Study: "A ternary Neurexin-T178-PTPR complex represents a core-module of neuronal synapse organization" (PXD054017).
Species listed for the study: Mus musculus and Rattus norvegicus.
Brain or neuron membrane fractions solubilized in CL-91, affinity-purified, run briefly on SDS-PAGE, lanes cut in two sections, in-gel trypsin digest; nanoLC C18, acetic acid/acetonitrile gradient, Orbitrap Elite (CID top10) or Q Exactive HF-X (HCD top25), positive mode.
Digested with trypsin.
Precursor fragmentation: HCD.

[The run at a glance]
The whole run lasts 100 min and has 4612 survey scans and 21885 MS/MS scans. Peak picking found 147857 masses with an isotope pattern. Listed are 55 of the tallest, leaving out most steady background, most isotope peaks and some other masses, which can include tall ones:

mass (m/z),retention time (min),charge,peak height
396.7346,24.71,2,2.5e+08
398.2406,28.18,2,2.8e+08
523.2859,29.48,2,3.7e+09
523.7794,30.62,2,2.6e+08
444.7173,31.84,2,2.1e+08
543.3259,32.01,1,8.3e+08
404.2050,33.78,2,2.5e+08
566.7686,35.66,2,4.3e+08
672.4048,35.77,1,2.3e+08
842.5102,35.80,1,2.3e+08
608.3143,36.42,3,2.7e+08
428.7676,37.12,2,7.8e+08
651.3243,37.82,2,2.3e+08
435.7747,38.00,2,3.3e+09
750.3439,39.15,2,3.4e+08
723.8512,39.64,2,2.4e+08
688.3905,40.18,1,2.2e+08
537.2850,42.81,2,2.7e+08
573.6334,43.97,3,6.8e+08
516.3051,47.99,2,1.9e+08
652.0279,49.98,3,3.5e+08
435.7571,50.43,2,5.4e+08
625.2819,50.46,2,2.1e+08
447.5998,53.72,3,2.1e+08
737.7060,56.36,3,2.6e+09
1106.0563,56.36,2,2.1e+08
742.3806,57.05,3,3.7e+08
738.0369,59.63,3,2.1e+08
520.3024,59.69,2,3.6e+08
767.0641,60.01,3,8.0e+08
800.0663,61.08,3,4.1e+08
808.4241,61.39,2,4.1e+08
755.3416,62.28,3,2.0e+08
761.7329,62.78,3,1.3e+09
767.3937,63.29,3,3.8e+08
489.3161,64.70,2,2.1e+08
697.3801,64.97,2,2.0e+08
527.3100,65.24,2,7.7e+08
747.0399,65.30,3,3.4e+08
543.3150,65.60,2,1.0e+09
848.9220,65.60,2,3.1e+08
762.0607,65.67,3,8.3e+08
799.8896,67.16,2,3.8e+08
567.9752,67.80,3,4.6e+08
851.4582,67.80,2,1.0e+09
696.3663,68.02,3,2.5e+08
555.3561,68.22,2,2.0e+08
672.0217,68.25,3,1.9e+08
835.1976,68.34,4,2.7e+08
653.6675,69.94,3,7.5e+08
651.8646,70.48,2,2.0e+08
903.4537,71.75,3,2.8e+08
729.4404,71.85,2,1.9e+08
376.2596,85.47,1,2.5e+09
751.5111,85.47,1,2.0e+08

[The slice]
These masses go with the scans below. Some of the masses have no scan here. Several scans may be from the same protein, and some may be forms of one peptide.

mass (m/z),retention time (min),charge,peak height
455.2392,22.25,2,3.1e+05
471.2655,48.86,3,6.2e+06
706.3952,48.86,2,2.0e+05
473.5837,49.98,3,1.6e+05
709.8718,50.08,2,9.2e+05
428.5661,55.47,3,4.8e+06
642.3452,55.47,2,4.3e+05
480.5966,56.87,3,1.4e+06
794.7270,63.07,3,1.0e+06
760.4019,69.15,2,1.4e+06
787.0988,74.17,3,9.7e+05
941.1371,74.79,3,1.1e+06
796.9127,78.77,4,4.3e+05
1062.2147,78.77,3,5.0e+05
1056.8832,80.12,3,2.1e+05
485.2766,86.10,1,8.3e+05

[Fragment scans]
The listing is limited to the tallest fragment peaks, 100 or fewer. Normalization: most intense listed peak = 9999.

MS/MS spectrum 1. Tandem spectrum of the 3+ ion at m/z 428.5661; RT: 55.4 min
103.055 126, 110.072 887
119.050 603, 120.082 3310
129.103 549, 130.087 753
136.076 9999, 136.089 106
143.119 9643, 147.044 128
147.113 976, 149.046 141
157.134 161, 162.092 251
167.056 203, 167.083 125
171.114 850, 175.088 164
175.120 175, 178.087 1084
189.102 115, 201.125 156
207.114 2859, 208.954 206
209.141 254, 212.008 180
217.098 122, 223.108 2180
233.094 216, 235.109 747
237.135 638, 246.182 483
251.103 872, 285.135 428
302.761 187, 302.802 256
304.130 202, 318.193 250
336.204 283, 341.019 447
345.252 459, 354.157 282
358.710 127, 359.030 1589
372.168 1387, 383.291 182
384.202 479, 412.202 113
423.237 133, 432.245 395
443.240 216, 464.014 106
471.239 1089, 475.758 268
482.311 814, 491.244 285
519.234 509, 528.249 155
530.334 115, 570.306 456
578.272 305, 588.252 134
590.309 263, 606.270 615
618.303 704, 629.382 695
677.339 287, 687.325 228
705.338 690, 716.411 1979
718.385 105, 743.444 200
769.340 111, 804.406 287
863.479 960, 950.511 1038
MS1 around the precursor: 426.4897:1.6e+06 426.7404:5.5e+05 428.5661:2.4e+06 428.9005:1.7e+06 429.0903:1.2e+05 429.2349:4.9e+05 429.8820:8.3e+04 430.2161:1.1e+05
Matches:
  GIYSFSFHVVK, probability 0.99
Peak identities: 110.072 [Imm-H] | 120.082 [Imm-F] | 129.103 [y1-H2O] | 130.087 [y1-NH3] | 136.076 [Imm-Y] | 143.119 [a2] | 147.113 [y1] | 171.114 [b2] | 207.114 [int SF-CO] | 209.141 [int HV-CO] | 217.098 [int SF-H2O] | 223.108 [int YS-CO] | 233.094 [int YS-H2O] | 235.109 [int SF] | 237.135 [int HV] | 246.182 [y2] | 251.103 [int YS] | 285.135 [int FH] | 336.204 [int HVV] | 345.252 [y3] | 354.157 [int SFH-H2O] | 358.710 [y6^2] | 372.168 [int SFH] | 384.202 [int FHV] | 423.237 [y7-H2O^2] | 432.245 [y7^2] | 471.239 [int SFHV] | 475.758 [y8^2] | 482.311 [y4] | 519.234 [int FSFH] | 629.382 [y5] | 716.411 [y6] | 863.479 [y7] | 950.511 [y8]

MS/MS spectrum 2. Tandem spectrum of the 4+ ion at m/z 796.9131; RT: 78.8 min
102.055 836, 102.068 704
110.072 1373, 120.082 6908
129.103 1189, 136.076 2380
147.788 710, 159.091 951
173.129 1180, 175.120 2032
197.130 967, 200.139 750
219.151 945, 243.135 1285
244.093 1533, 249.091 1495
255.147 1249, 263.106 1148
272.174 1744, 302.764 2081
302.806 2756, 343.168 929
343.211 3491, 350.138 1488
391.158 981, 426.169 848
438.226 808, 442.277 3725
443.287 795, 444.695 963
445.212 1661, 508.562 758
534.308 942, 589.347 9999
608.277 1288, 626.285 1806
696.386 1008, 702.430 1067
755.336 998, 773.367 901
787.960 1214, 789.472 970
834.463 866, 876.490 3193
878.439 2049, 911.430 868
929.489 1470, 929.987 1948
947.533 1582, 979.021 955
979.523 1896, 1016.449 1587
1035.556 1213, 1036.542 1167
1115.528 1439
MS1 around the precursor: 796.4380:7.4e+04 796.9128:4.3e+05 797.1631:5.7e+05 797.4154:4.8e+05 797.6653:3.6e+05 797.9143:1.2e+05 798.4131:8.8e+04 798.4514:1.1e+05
Matches:
  TM[+15.9949]TIYFDQVLVNIGNHFDLASSIFVAPR, probability 0.99
Peak identities: 110.072 [Imm-H] | 120.082 [Imm-F] | 136.076 [Imm-Y] | 175.120 [y1] | 244.093 [int DQ] | 249.091 [b2] | 255.147 [y2-NH3] | 272.174 [y2] | 343.211 [y3] | 350.138 [b3] | 426.169 [int YFD] | 442.277 [y4] | 445.212 [b4-H2O] | 589.347 [y5] | 608.277 [b5-H2O] | 626.285 [b5] | 702.430 [y6] | 755.336 [b6-H2O] | 773.367 [b6] | 789.472 [y7] | 876.490 [y8] | 929.489 [y17^2] | 929.987 [y17^2 13C] | 947.533 [y9] | 979.021 [y18^2] | 979.523 [y26^3] | 1016.449 [b8] | 1035.556 [y19^2] | 1115.528 [b9]

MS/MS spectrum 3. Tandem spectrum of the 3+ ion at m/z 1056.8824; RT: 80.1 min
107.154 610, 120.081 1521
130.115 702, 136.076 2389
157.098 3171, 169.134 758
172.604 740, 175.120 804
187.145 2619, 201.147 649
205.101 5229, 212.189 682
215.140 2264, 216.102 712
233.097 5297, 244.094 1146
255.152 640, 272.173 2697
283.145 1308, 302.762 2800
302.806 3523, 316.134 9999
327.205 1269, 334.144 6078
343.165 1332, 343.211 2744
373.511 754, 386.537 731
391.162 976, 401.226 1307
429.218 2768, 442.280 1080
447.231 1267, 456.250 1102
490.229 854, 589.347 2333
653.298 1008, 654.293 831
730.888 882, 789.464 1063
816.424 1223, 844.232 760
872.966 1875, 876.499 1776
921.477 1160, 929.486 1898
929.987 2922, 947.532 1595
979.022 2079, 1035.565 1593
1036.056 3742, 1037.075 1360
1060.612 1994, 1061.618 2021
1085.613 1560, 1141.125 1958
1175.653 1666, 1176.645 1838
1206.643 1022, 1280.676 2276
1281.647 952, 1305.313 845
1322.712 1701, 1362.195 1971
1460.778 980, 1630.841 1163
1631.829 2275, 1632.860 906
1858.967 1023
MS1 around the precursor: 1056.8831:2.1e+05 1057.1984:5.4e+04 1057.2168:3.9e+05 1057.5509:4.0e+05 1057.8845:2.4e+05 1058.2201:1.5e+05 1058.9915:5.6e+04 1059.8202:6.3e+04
Compared with scan 2, this peptide measures about 16.00 Da lighter. Shared peaks include that scan's y4, y5, y7, y8, y9, y17^2, y18^2 and y19^2. Moved by the same mass: scan 2's b2 to 233.097, b3 to 334.144.
Matches:
  TMTIYFDQVLVNIGNHFDLASSIFVAPR, probability 0.99
Peak identities: 120.081 [Imm-F] | 136.076 [Imm-Y] | 175.120 [y1] | 187.145 [int TI-CO] | 205.101 [a2] | 215.140 [int TI] | 233.097 [b2] | 244.094 [int DQ] | 272.173 [y2] | 316.134 [b3-H2O] | 327.205 [int LVN] | 334.144 [b3] | 343.165 [int DQV] | 343.211 [y3] | 391.162 [int FDQ] | 429.218 [b4-H2O] | 442.280 [y4] | 447.231 [b4] | 456.250 [int DQVL] | 490.229 [int FDQV] | 589.347 [y5] | 789.464 [y7] | 876.499 [y8] | 929.486 [y17^2] | 929.987 [y17^2 13C] | 947.532 [y9] | 979.022 [y18^2] | 1035.565 [y19^2] | 1060.612 [y10] | 1061.618 [y10 13C] | 1175.653 [y11] | 1206.643 [y22^2] | 1281.647 [b23-H2O^2] | 1322.712 [y12] | 1630.841 [y15]

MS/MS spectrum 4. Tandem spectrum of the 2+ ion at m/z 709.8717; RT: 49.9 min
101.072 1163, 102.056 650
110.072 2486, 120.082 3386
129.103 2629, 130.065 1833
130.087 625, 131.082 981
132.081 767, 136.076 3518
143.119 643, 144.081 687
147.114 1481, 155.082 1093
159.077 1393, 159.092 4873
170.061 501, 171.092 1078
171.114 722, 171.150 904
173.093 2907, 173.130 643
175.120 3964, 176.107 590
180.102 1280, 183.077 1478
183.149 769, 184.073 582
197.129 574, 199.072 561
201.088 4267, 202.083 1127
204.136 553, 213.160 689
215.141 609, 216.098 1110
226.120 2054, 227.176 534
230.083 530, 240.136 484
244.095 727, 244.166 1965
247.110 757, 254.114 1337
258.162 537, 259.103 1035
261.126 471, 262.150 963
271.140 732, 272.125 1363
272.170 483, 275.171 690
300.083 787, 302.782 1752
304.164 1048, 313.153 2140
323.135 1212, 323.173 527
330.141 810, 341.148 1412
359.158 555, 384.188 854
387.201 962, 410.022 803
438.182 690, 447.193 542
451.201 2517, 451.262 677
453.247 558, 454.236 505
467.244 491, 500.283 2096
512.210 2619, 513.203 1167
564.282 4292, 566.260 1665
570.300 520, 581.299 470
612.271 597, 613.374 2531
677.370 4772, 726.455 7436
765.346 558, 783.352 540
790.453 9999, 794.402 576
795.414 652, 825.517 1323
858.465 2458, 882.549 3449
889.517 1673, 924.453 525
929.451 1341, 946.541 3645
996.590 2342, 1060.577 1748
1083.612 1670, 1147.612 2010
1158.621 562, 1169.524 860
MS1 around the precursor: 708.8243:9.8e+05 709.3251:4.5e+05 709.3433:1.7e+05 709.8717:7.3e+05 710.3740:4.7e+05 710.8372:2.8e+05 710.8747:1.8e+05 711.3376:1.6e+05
Matches:
  EAASNGVLLLM[+15.9949]ER, probability 0.99
Peak identities: 102.056 [a1] | 173.093 [a2] | 175.120 [y1] | 183.077 [b2-H2O] | 201.088 [b2] | 254.114 [b3-H2O] | 259.103 [int SNG] | 271.140 [int NGV] | 272.125 [b3] | 304.164 [y2] | 330.141 [int ASNG] | 341.148 [b4-H2O] | 359.158 [b4] | 387.201 [y3-CH4SO] | 451.201 [y3] | 500.283 [y4-CH4SO] | 512.210 [b6-H2O] | 513.203 [b6-NH3] | 564.282 [y4] | 612.271 [b7-NH3] | 613.374 [y5-CH4SO] | 677.370 [y5] | 726.455 [y6-CH4SO] | 790.453 [y6] | 882.549 [y8-CH4SO] | 889.517 [y7] | 946.541 [y8] | 996.590 [y9-CH4SO] | 1060.577 [y9] | 1147.612 [y10]

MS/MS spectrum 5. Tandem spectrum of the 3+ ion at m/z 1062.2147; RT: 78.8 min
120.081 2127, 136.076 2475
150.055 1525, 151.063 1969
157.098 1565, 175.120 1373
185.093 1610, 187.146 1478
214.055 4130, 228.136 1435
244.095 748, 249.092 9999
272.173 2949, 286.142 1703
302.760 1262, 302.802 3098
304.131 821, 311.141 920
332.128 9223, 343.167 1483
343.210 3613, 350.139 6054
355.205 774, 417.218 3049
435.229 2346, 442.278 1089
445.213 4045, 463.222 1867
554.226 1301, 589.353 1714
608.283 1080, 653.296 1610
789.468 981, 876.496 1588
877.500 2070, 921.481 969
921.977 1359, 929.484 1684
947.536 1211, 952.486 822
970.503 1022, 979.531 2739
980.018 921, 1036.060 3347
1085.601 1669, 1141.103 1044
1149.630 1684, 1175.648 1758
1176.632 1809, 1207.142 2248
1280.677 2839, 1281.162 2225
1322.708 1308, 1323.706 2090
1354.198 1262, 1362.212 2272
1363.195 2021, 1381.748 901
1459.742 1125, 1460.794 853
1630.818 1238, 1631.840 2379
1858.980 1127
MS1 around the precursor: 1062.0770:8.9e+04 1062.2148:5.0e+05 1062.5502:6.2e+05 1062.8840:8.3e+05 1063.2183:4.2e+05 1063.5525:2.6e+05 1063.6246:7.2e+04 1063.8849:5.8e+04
The same neutral mass as scan 2, in a different charge state and at about the same time. Shared peaks include that scan's y2, y3, y4, y5, y7, y8, y9 and y17^2.
Matches:
  TM[+15.9949]TIYFDQVLVNIGNHFDLASSIFVAPR, probability 0.99
Peak identities: 120.081 [Imm-F] | 136.076 [Imm-Y] | 175.120 [y1] | 185.093 [b2-CH4SO] | 228.136 [int QV] | 244.095 [int DQ] | 249.092 [b2] | 272.173 [y2] | 286.142 [b3-CH4SO] | 311.141 [int YF] | 332.128 [b3-H2O] | 343.210 [y3] | 350.139 [b3] | 435.229 [a4] | 442.278 [y4] | 445.213 [b4-H2O] | 463.222 [b4] | 554.226 [int YFDQ] | 589.353 [y5] | 608.283 [b5-H2O] | 789.468 [y7] | 876.496 [y8] | 929.484 [y17^2] | 947.536 [y9] | 970.503 [y18-NH3^2] | 1175.648 [y11] | 1322.708 [y12] | 1323.706 [y12 13C] | 1363.195 [b24-H2O^2] | 1630.818 [y15]

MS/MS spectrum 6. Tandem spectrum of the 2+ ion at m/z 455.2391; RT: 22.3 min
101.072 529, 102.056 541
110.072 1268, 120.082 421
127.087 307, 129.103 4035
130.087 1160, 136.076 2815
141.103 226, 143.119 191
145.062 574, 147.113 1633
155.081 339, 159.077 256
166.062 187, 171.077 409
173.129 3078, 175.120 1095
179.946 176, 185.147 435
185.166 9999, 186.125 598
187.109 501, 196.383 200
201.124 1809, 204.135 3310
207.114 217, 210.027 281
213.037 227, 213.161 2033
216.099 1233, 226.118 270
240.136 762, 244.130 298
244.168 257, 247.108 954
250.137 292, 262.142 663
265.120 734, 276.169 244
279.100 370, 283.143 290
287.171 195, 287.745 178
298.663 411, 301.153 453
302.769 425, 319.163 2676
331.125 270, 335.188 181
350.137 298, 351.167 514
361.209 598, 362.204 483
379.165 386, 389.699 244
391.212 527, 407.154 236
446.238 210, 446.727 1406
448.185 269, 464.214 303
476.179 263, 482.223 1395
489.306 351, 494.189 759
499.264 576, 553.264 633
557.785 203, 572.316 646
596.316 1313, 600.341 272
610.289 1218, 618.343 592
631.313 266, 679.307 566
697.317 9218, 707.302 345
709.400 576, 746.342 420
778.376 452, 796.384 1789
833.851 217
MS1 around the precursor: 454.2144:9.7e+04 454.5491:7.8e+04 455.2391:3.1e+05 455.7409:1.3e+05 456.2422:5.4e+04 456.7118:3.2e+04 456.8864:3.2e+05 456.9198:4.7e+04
Matches:
  IVSGAYDGK, probability 0.99
Peak identities: 129.103 [y1-H2O] | 130.087 [y1-NH3] | 136.076 [Imm-Y] | 145.062 [int SG] | 147.113 [y1] | 185.166 [a2] | 186.125 [y2-H2O] | 187.109 [y2-NH3] | 204.135 [y2] | 213.161 [b2] | 216.099 [int SGA] | 226.118 [int VSG-H2O] | 244.130 [int VSG] | 279.100 [int YD] | 301.153 [y3-H2O] | 319.163 [y3] | 350.137 [int AYD] | 379.165 [int SGAY] | 446.238 [precursor-H2O^2] | 446.727 [precursor-NH3^2] | 464.214 [y4-H2O] | 482.223 [y4] | 553.264 [y5] | 610.289 [y6] | 679.307 [y7-H2O] | 697.317 [y7] | 778.376 [y8-H2O] | 796.384 [y8]

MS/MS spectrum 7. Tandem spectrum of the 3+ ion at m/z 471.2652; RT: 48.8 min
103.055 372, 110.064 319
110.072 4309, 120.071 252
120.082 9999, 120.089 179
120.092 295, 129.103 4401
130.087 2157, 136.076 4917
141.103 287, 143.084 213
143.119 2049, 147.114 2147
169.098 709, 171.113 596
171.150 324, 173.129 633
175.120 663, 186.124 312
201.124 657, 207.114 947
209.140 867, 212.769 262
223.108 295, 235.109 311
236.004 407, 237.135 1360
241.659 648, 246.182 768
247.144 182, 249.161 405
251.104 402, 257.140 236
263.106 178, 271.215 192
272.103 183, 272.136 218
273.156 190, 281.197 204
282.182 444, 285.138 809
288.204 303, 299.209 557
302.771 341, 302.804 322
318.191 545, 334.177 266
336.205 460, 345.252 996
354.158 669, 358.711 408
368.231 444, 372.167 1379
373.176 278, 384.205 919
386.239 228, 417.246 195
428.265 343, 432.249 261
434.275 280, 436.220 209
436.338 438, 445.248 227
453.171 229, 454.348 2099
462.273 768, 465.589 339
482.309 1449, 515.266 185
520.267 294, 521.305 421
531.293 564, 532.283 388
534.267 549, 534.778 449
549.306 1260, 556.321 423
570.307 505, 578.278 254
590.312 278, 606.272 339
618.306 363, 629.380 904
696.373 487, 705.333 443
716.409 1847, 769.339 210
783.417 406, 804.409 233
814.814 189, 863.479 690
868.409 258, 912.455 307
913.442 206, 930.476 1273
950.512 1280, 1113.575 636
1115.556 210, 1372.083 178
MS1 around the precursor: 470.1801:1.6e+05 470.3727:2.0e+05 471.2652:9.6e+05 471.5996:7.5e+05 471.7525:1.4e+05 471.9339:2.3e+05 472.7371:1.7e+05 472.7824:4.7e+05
Relative to scan 1, this peptide measures about 128.10 Da heavier. Recurring here: that scan's y3, y4, y5, y6, y6^2, y7, y7^2 and y8. Shifted by that mass: that scan's b2 to 299.209 (b3 here).
Matches:
  KGIYSFSFHVVK, probability 0.99
Peak identities: 110.072 [Imm-H] | 120.082 [Imm-F] | 129.103 [y1-H2O] | 130.087 [y1-NH3] | 136.076 [Imm-Y] | 141.103 [b3-H2O^2] | 143.119 [int GI-CO] | 147.114 [y1] | 169.098 [b2-NH3] | 171.113 [int GI] | 173.129 [y3^2] | 186.124 [b2] | 207.114 [int SF-CO] | 209.140 [int HV-CO] | 223.108 [int YS-CO] | 235.109 [int SF] | 237.135 [int HV] | 241.659 [y4^2] | 246.182 [y2] | 251.104 [int YS] | 257.140 [int FH-CO] | 271.215 [a3] | 281.197 [b3-H2O] | 282.182 [b3-NH3] | 285.138 [int FH] | 299.209 [b3] | 334.177 [int GIY] | 336.205 [int HVV] | 345.252 [y3] | 354.158 [int SFH-H2O] | 358.711 [y6^2] | 372.167 [int SFH] | 384.205 [int FHV] | 432.249 [y7^2] | 434.275 [a4] | 445.248 [b4-NH3] | 462.273 [b4] | 465.589 [precursor-NH3^3] | 482.309 [y4] | 531.293 [b5-H2O] | 532.283 [b5-NH3] | 534.267 [b9^2] | 549.306 [b5] | 629.380 [y5] | 696.373 [b6] | 716.409 [y6] | 863.479 [y7] | 912.455 [b8-H2O] | 913.442 [b8-NH3] | 930.476 [b8] | 950.512 [y8] | 1113.575 [y9]

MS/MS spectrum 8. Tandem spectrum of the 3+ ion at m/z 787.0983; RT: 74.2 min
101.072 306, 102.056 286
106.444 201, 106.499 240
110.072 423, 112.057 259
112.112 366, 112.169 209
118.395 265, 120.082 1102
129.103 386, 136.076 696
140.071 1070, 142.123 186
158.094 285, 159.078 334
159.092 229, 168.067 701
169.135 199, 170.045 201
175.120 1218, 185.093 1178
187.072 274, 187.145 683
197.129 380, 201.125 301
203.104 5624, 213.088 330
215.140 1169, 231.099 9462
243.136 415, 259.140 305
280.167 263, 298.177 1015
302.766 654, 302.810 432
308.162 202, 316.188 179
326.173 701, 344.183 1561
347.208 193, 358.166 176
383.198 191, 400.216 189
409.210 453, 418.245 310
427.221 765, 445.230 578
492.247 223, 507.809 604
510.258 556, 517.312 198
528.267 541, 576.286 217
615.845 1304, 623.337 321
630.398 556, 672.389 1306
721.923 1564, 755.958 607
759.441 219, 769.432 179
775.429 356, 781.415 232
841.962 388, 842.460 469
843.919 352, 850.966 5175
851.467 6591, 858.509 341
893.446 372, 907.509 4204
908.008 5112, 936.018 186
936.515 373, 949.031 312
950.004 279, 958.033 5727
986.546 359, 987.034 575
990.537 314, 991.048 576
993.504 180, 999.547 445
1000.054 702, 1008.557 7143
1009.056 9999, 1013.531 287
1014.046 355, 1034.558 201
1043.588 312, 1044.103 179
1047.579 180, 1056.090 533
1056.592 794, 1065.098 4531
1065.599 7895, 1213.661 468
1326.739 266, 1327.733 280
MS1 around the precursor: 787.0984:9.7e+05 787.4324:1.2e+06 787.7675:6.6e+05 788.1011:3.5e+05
Matches:
  TELTTLEEVLSERVELVAATR, probability 0.99
Peak identities: 102.056 [Imm-E] | 158.094 [y1-NH3] | 175.120 [y1] | 187.145 [int LT-CO] | 197.129 [int LT-H2O] | 201.125 [int LS] | 203.104 [a2] | 213.088 [b2-H2O] | 215.140 [int LT] | 231.099 [b2] | 243.136 [int EL] | 259.140 [y2-NH3] | 316.188 [a3] | 326.173 [b3-H2O] | 344.183 [b3] | 347.208 [y3] | 358.166 [int EEV] | 418.245 [y4] | 427.221 [b4-H2O] | 445.230 [b4] | 507.809 [y9^2] | 517.312 [y5] | 528.267 [b5-H2O] | 615.845 [y11^2] | 630.398 [y6] | 672.389 [y12^2] | 721.923 [y13^2] | 759.441 [y7] | 841.962 [y15-H2O^2] | 842.460 [y15-NH3^2] | 850.966 [y15^2] | 851.467 [y15^2 13C] | 858.509 [y8] | 907.509 [y16^2] | 908.008 [y16^2 13C] | 949.031 [y17-H2O^2] | 958.033 [y17^2] | 999.547 [y18-H2O^2] | 1000.054 [y18-H2O^2 13C] | 1008.557 [y18^2] | 1009.056 [y18^2 13C] | 1056.090 [y19-H2O^2] | 1056.592 [y19-NH3^2] | 1065.098 [y19^2] | 1065.599 [y19^2 13C] | 1213.661 [y11-NH3] | 1326.739 [y12-NH3] | 1327.733 [y12-NH3 13C]

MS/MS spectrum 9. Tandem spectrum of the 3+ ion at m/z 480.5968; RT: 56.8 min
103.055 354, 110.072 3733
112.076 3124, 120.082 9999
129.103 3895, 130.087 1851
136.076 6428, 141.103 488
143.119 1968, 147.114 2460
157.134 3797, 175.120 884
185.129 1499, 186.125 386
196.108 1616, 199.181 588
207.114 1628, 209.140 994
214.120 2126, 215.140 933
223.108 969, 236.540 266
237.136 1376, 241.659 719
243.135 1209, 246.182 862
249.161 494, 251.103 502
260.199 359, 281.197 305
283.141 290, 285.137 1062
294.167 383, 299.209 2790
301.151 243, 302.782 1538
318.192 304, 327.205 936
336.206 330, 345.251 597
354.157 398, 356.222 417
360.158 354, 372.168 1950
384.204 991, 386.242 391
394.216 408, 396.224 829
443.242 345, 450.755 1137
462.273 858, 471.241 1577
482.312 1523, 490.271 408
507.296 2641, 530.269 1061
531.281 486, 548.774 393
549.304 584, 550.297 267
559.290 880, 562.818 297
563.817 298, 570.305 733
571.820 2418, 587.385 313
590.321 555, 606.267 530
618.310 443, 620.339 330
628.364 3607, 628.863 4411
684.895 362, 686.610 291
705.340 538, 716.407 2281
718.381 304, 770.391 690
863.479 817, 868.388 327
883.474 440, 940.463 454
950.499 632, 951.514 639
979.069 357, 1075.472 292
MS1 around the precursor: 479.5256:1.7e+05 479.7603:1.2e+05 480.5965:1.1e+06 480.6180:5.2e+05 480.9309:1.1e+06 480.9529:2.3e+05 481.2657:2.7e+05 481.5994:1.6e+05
Compared with scan 7, the neutral mass is about 27.99 Da heavier. Shared peaks include that scan's y1, y2, y3, y4, y4^2, y6 and y7. Moved by the same mass: scan 7's b2 to 214.120, b3 to 327.205, b4 to 490.271.
Matches:
  K[+27.9949]GIYSFSFHVVK, probability 0.60
  [+27.9949]-KGIYSFSFHVVK, probability 0.20
Too few site-determining ions to place the modification firmly.
Peak identities (first sequence): 110.072 [Imm-H] | 120.082 [Imm-F] | 129.103 [a1] | 130.087 [y1-NH3] | 136.076 [Imm-Y] | 147.114 [y1] | 186.125 [a2] | 196.108 [b2-H2O] | 209.140 [int HV-CO] | 214.120 [b2] | 223.108 [int YS-CO] | 237.136 [int HV] | 241.659 [y4^2] | 246.182 [y2] | 251.103 [int YS] | 285.137 [int FH] | 299.209 [a3] | 327.205 [b3] | 336.206 [int HVV] | 345.251 [y3] | 354.157 [int SFH-H2O] | 372.168 [int SFH] | 384.204 [int FHV] | 462.273 [a4] | 471.241 [int SFHV] | 482.312 [y4] | 490.271 [b4] | 548.774 [y9-NH3^2] | 559.290 [b5-H2O] | 716.407 [y6] | 863.479 [y7] | 940.463 [b8-H2O]

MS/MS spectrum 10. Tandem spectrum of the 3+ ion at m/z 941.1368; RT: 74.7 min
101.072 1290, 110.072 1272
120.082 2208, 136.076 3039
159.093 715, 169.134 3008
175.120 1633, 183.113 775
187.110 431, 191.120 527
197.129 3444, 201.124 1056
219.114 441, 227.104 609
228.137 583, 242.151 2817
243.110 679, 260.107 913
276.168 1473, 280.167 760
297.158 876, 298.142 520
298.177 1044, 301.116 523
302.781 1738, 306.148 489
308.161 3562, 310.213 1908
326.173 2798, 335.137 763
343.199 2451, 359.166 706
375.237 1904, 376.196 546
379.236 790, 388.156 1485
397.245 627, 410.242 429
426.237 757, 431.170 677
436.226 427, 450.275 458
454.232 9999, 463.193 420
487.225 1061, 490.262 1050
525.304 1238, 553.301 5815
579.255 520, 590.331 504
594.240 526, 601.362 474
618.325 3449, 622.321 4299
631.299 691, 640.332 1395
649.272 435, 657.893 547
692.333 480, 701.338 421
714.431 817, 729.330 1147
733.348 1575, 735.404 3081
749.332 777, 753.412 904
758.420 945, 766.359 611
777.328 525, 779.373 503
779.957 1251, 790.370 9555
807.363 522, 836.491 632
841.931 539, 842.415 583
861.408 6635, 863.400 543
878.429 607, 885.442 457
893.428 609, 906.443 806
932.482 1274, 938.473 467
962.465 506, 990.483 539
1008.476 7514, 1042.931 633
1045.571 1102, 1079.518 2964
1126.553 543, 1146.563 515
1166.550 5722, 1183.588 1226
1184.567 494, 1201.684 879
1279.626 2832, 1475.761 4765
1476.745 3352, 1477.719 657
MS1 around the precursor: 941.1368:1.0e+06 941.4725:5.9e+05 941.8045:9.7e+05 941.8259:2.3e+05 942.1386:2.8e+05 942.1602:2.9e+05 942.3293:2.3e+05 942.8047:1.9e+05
Matches:
  [-17.0265]-QTIQVSLMQNGYPVISAFAGDQDVTR, probability 0.99
Peak identities: 101.072 [Imm-Q] | 120.082 [Imm-F] | 136.076 [Imm-Y] | 169.134 [int PV-CO] | 175.120 [y1] | 183.113 [int SL-H2O] | 187.110 [int VS] | 191.120 [int AF-CO] | 197.129 [int PV] | 201.124 [int SL] | 219.114 [int AF] | 228.137 [int QV] | 242.151 [int IQ] | 243.110 [int QN] | 260.107 [int MQ] | 276.168 [y2] | 298.177 [a3] | 301.116 [int GDQ] | 306.148 [int SAF] | 308.161 [b3-H2O] | 310.213 [int PVI] | 326.173 [b3] | 335.137 [int NGY] | 343.199 [int TIQ] | 375.237 [y3] | 397.245 [int PVIS] | 426.237 [a4] | 431.170 [int MQNG] | 436.226 [b4-H2O] | 454.232 [b4] | 463.193 [int QNGY] | 490.262 [y4] | 525.304 [a5] | 553.301 [b5] | 618.325 [y5] | 622.321 [b6-H2O] | 640.332 [b6] | 733.348 [y6] | 735.404 [b7-H2O] | 753.412 [b7] | 790.370 [y7] | 861.408 [y8] | 1008.476 [y9] | 1079.518 [y10] | 1126.553 [b10] | 1166.550 [y11] | 1183.588 [b11] | 1279.626 [y12] | 1475.761 [y14]

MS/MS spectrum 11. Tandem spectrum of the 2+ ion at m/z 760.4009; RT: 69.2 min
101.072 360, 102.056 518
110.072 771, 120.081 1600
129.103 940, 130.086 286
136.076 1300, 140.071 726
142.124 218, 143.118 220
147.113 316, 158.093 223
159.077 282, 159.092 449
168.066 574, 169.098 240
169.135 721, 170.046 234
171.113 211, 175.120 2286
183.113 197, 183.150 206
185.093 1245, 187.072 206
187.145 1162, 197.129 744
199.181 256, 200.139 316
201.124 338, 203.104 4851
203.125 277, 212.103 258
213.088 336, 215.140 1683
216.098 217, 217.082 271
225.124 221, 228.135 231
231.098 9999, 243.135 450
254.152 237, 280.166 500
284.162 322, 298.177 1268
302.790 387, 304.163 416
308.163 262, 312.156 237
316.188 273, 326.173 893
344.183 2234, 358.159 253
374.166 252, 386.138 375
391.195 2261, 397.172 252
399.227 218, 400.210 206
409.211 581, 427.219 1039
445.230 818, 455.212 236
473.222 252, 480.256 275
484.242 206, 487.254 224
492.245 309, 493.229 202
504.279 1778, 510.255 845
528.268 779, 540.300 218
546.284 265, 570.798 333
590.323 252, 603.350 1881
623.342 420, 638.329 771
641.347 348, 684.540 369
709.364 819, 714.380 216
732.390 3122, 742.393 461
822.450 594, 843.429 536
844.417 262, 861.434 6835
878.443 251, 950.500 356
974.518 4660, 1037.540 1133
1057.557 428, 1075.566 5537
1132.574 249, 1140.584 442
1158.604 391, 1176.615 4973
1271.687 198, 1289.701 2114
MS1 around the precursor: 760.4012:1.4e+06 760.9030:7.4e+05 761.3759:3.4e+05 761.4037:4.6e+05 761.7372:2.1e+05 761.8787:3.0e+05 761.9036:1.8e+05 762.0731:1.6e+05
Against scan 8, this peptide measures about 839.49 Da lighter. The peaks in common include that scan's b2, b3, b4 and y1.
Matches:
  TELTTLEEVLSER, probability 0.99
Peak identities: 102.056 [Imm-E] | 158.093 [y1-NH3] | 175.120 [y1] | 183.113 [int LS-H2O] | 187.145 [int LT-CO] | 197.129 [int LT-H2O] | 201.124 [int LS] | 203.104 [a2] | 213.088 [b2-H2O] | 215.140 [int LT] | 217.082 [int SE] | 225.124 [int EL-H2O] | 231.098 [b2] | 243.135 [int EL] | 304.163 [y2] | 316.188 [a3] | 326.173 [b3-H2O] | 344.183 [b3] | 358.159 [int EEV] | 374.166 [y3-NH3] | 391.195 [y3] | 427.219 [b4-H2O] | 445.230 [b4] | 487.254 [y4-NH3] | 504.279 [y4] | 528.268 [b5-H2O] | 546.284 [b5] | 603.350 [y5] | 641.347 [b6-H2O] | 714.380 [y6-H2O] | 732.390 [y6] | 843.429 [y7-H2O] | 861.434 [y7] | 974.518 [y8] | 1057.557 [y9-H2O] | 1075.566 [y9] | 1158.604 [y10-H2O] | 1176.615 [y10] | 1271.687 [y11-H2O] | 1289.701 [y11]

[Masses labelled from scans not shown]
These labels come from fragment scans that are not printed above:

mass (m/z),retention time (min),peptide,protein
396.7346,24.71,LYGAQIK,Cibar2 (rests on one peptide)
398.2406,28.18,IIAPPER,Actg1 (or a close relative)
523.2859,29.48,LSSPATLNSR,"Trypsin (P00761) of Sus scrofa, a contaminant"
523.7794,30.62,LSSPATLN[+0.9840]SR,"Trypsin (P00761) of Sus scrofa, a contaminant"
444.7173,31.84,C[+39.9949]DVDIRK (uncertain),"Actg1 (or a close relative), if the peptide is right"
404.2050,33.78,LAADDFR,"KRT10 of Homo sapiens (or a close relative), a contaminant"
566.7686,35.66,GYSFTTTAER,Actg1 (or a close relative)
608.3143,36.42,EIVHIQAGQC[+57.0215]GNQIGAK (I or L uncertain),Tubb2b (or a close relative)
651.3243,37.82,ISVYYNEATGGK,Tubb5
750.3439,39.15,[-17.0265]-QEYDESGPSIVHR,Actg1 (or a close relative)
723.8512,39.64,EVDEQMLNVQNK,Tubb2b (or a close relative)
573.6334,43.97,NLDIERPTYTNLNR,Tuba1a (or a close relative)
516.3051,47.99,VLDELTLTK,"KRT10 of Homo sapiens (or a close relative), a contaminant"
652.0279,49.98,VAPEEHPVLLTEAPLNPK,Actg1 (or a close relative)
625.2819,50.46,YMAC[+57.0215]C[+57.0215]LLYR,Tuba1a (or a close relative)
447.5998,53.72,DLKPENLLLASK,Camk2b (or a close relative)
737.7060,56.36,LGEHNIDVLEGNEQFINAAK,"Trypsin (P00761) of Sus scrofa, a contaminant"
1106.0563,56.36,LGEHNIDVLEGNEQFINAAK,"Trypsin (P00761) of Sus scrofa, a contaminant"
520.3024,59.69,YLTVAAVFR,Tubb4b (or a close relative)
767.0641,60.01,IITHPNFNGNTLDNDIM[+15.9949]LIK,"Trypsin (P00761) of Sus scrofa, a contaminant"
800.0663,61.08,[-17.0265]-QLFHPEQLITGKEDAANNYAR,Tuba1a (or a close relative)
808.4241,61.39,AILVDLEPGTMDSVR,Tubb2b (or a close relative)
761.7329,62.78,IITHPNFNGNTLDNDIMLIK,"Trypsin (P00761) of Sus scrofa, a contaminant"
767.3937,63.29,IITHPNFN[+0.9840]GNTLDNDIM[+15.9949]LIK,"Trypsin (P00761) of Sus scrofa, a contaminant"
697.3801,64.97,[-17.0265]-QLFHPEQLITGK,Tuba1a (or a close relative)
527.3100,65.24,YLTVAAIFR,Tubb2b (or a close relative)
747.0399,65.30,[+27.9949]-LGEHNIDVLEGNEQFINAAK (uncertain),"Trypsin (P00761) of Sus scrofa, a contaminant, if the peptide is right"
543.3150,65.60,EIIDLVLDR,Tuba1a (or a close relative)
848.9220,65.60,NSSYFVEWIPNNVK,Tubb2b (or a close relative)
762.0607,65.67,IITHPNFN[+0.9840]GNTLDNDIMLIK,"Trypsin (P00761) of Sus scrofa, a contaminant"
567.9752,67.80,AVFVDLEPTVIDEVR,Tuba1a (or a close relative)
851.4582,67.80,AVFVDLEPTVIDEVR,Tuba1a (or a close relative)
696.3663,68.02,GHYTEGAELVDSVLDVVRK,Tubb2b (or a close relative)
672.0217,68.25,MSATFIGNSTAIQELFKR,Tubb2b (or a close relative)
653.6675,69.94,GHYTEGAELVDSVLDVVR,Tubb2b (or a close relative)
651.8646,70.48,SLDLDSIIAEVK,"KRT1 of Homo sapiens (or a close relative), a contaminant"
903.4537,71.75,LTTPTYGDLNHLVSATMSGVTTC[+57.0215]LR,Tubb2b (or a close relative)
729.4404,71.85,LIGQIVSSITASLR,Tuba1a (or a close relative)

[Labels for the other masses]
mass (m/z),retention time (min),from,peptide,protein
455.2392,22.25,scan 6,IVSGAYDGK,Fbxw11 (or a close relative)
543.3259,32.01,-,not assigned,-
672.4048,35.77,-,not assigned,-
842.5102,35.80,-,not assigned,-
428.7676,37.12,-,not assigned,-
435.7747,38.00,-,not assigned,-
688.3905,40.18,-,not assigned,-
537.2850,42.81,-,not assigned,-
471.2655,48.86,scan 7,KGIYSFSFHVVK,Cbln2
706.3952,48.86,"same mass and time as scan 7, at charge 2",KGIYSFSFHVVK,Cbln2
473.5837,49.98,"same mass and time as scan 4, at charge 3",EAASNGVLLLM[+15.9949]ER,Cbln2
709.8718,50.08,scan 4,EAASNGVLLLM[+15.9949]ER,Cbln2
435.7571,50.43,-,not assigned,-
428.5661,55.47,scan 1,GIYSFSFHVVK,Cbln2
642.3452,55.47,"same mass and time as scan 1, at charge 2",GIYSFSFHVVK,Cbln2
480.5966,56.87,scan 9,K[+27.9949]GIYSFSFHVVK (site uncertain),Cbln2
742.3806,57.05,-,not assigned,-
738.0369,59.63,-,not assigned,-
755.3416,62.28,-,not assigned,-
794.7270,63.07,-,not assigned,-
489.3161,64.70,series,"likely an ethoxylated polymer, one of a series with steps of C2H4O",-
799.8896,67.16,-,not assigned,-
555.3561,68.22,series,"likely an ethoxylated polymer, one of a series with steps of C2H4O",-
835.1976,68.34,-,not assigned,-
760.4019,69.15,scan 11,TELTTLEEVLSER,Ttyh1
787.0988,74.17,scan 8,TELTTLEEVLSERVELVAATR,Ttyh1
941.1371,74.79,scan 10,[-17.0265]-QTIQVSLMQNGYPVISAFAGDQDVTR,Cbln2
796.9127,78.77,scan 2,TM[+15.9949]TIYFDQVLVNIGNHFDLASSIFVAPR,Cbln2
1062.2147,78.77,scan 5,TM[+15.9949]TIYFDQVLVNIGNHFDLASSIFVAPR,Cbln2
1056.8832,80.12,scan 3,TMTIYFDQVLVNIGNHFDLASSIFVAPR,Cbln2
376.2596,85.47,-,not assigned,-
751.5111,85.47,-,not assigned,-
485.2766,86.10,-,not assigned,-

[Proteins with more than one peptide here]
- Scans 1, 2, 3, 4, 5, 7, 9 and 10: 5 peptides of Cerebellin-2 (Cbln2, Q8BGU2, Mus musculus). These scans cover residues 112-151 and 156-194 of its 224 residues.
- Scans 8 and 11: 2 peptides of Protein tweety homolog 1 (Ttyh1, P0C5X8, Rattus norvegicus). These scans cover residues 153-173 of its 450 residues.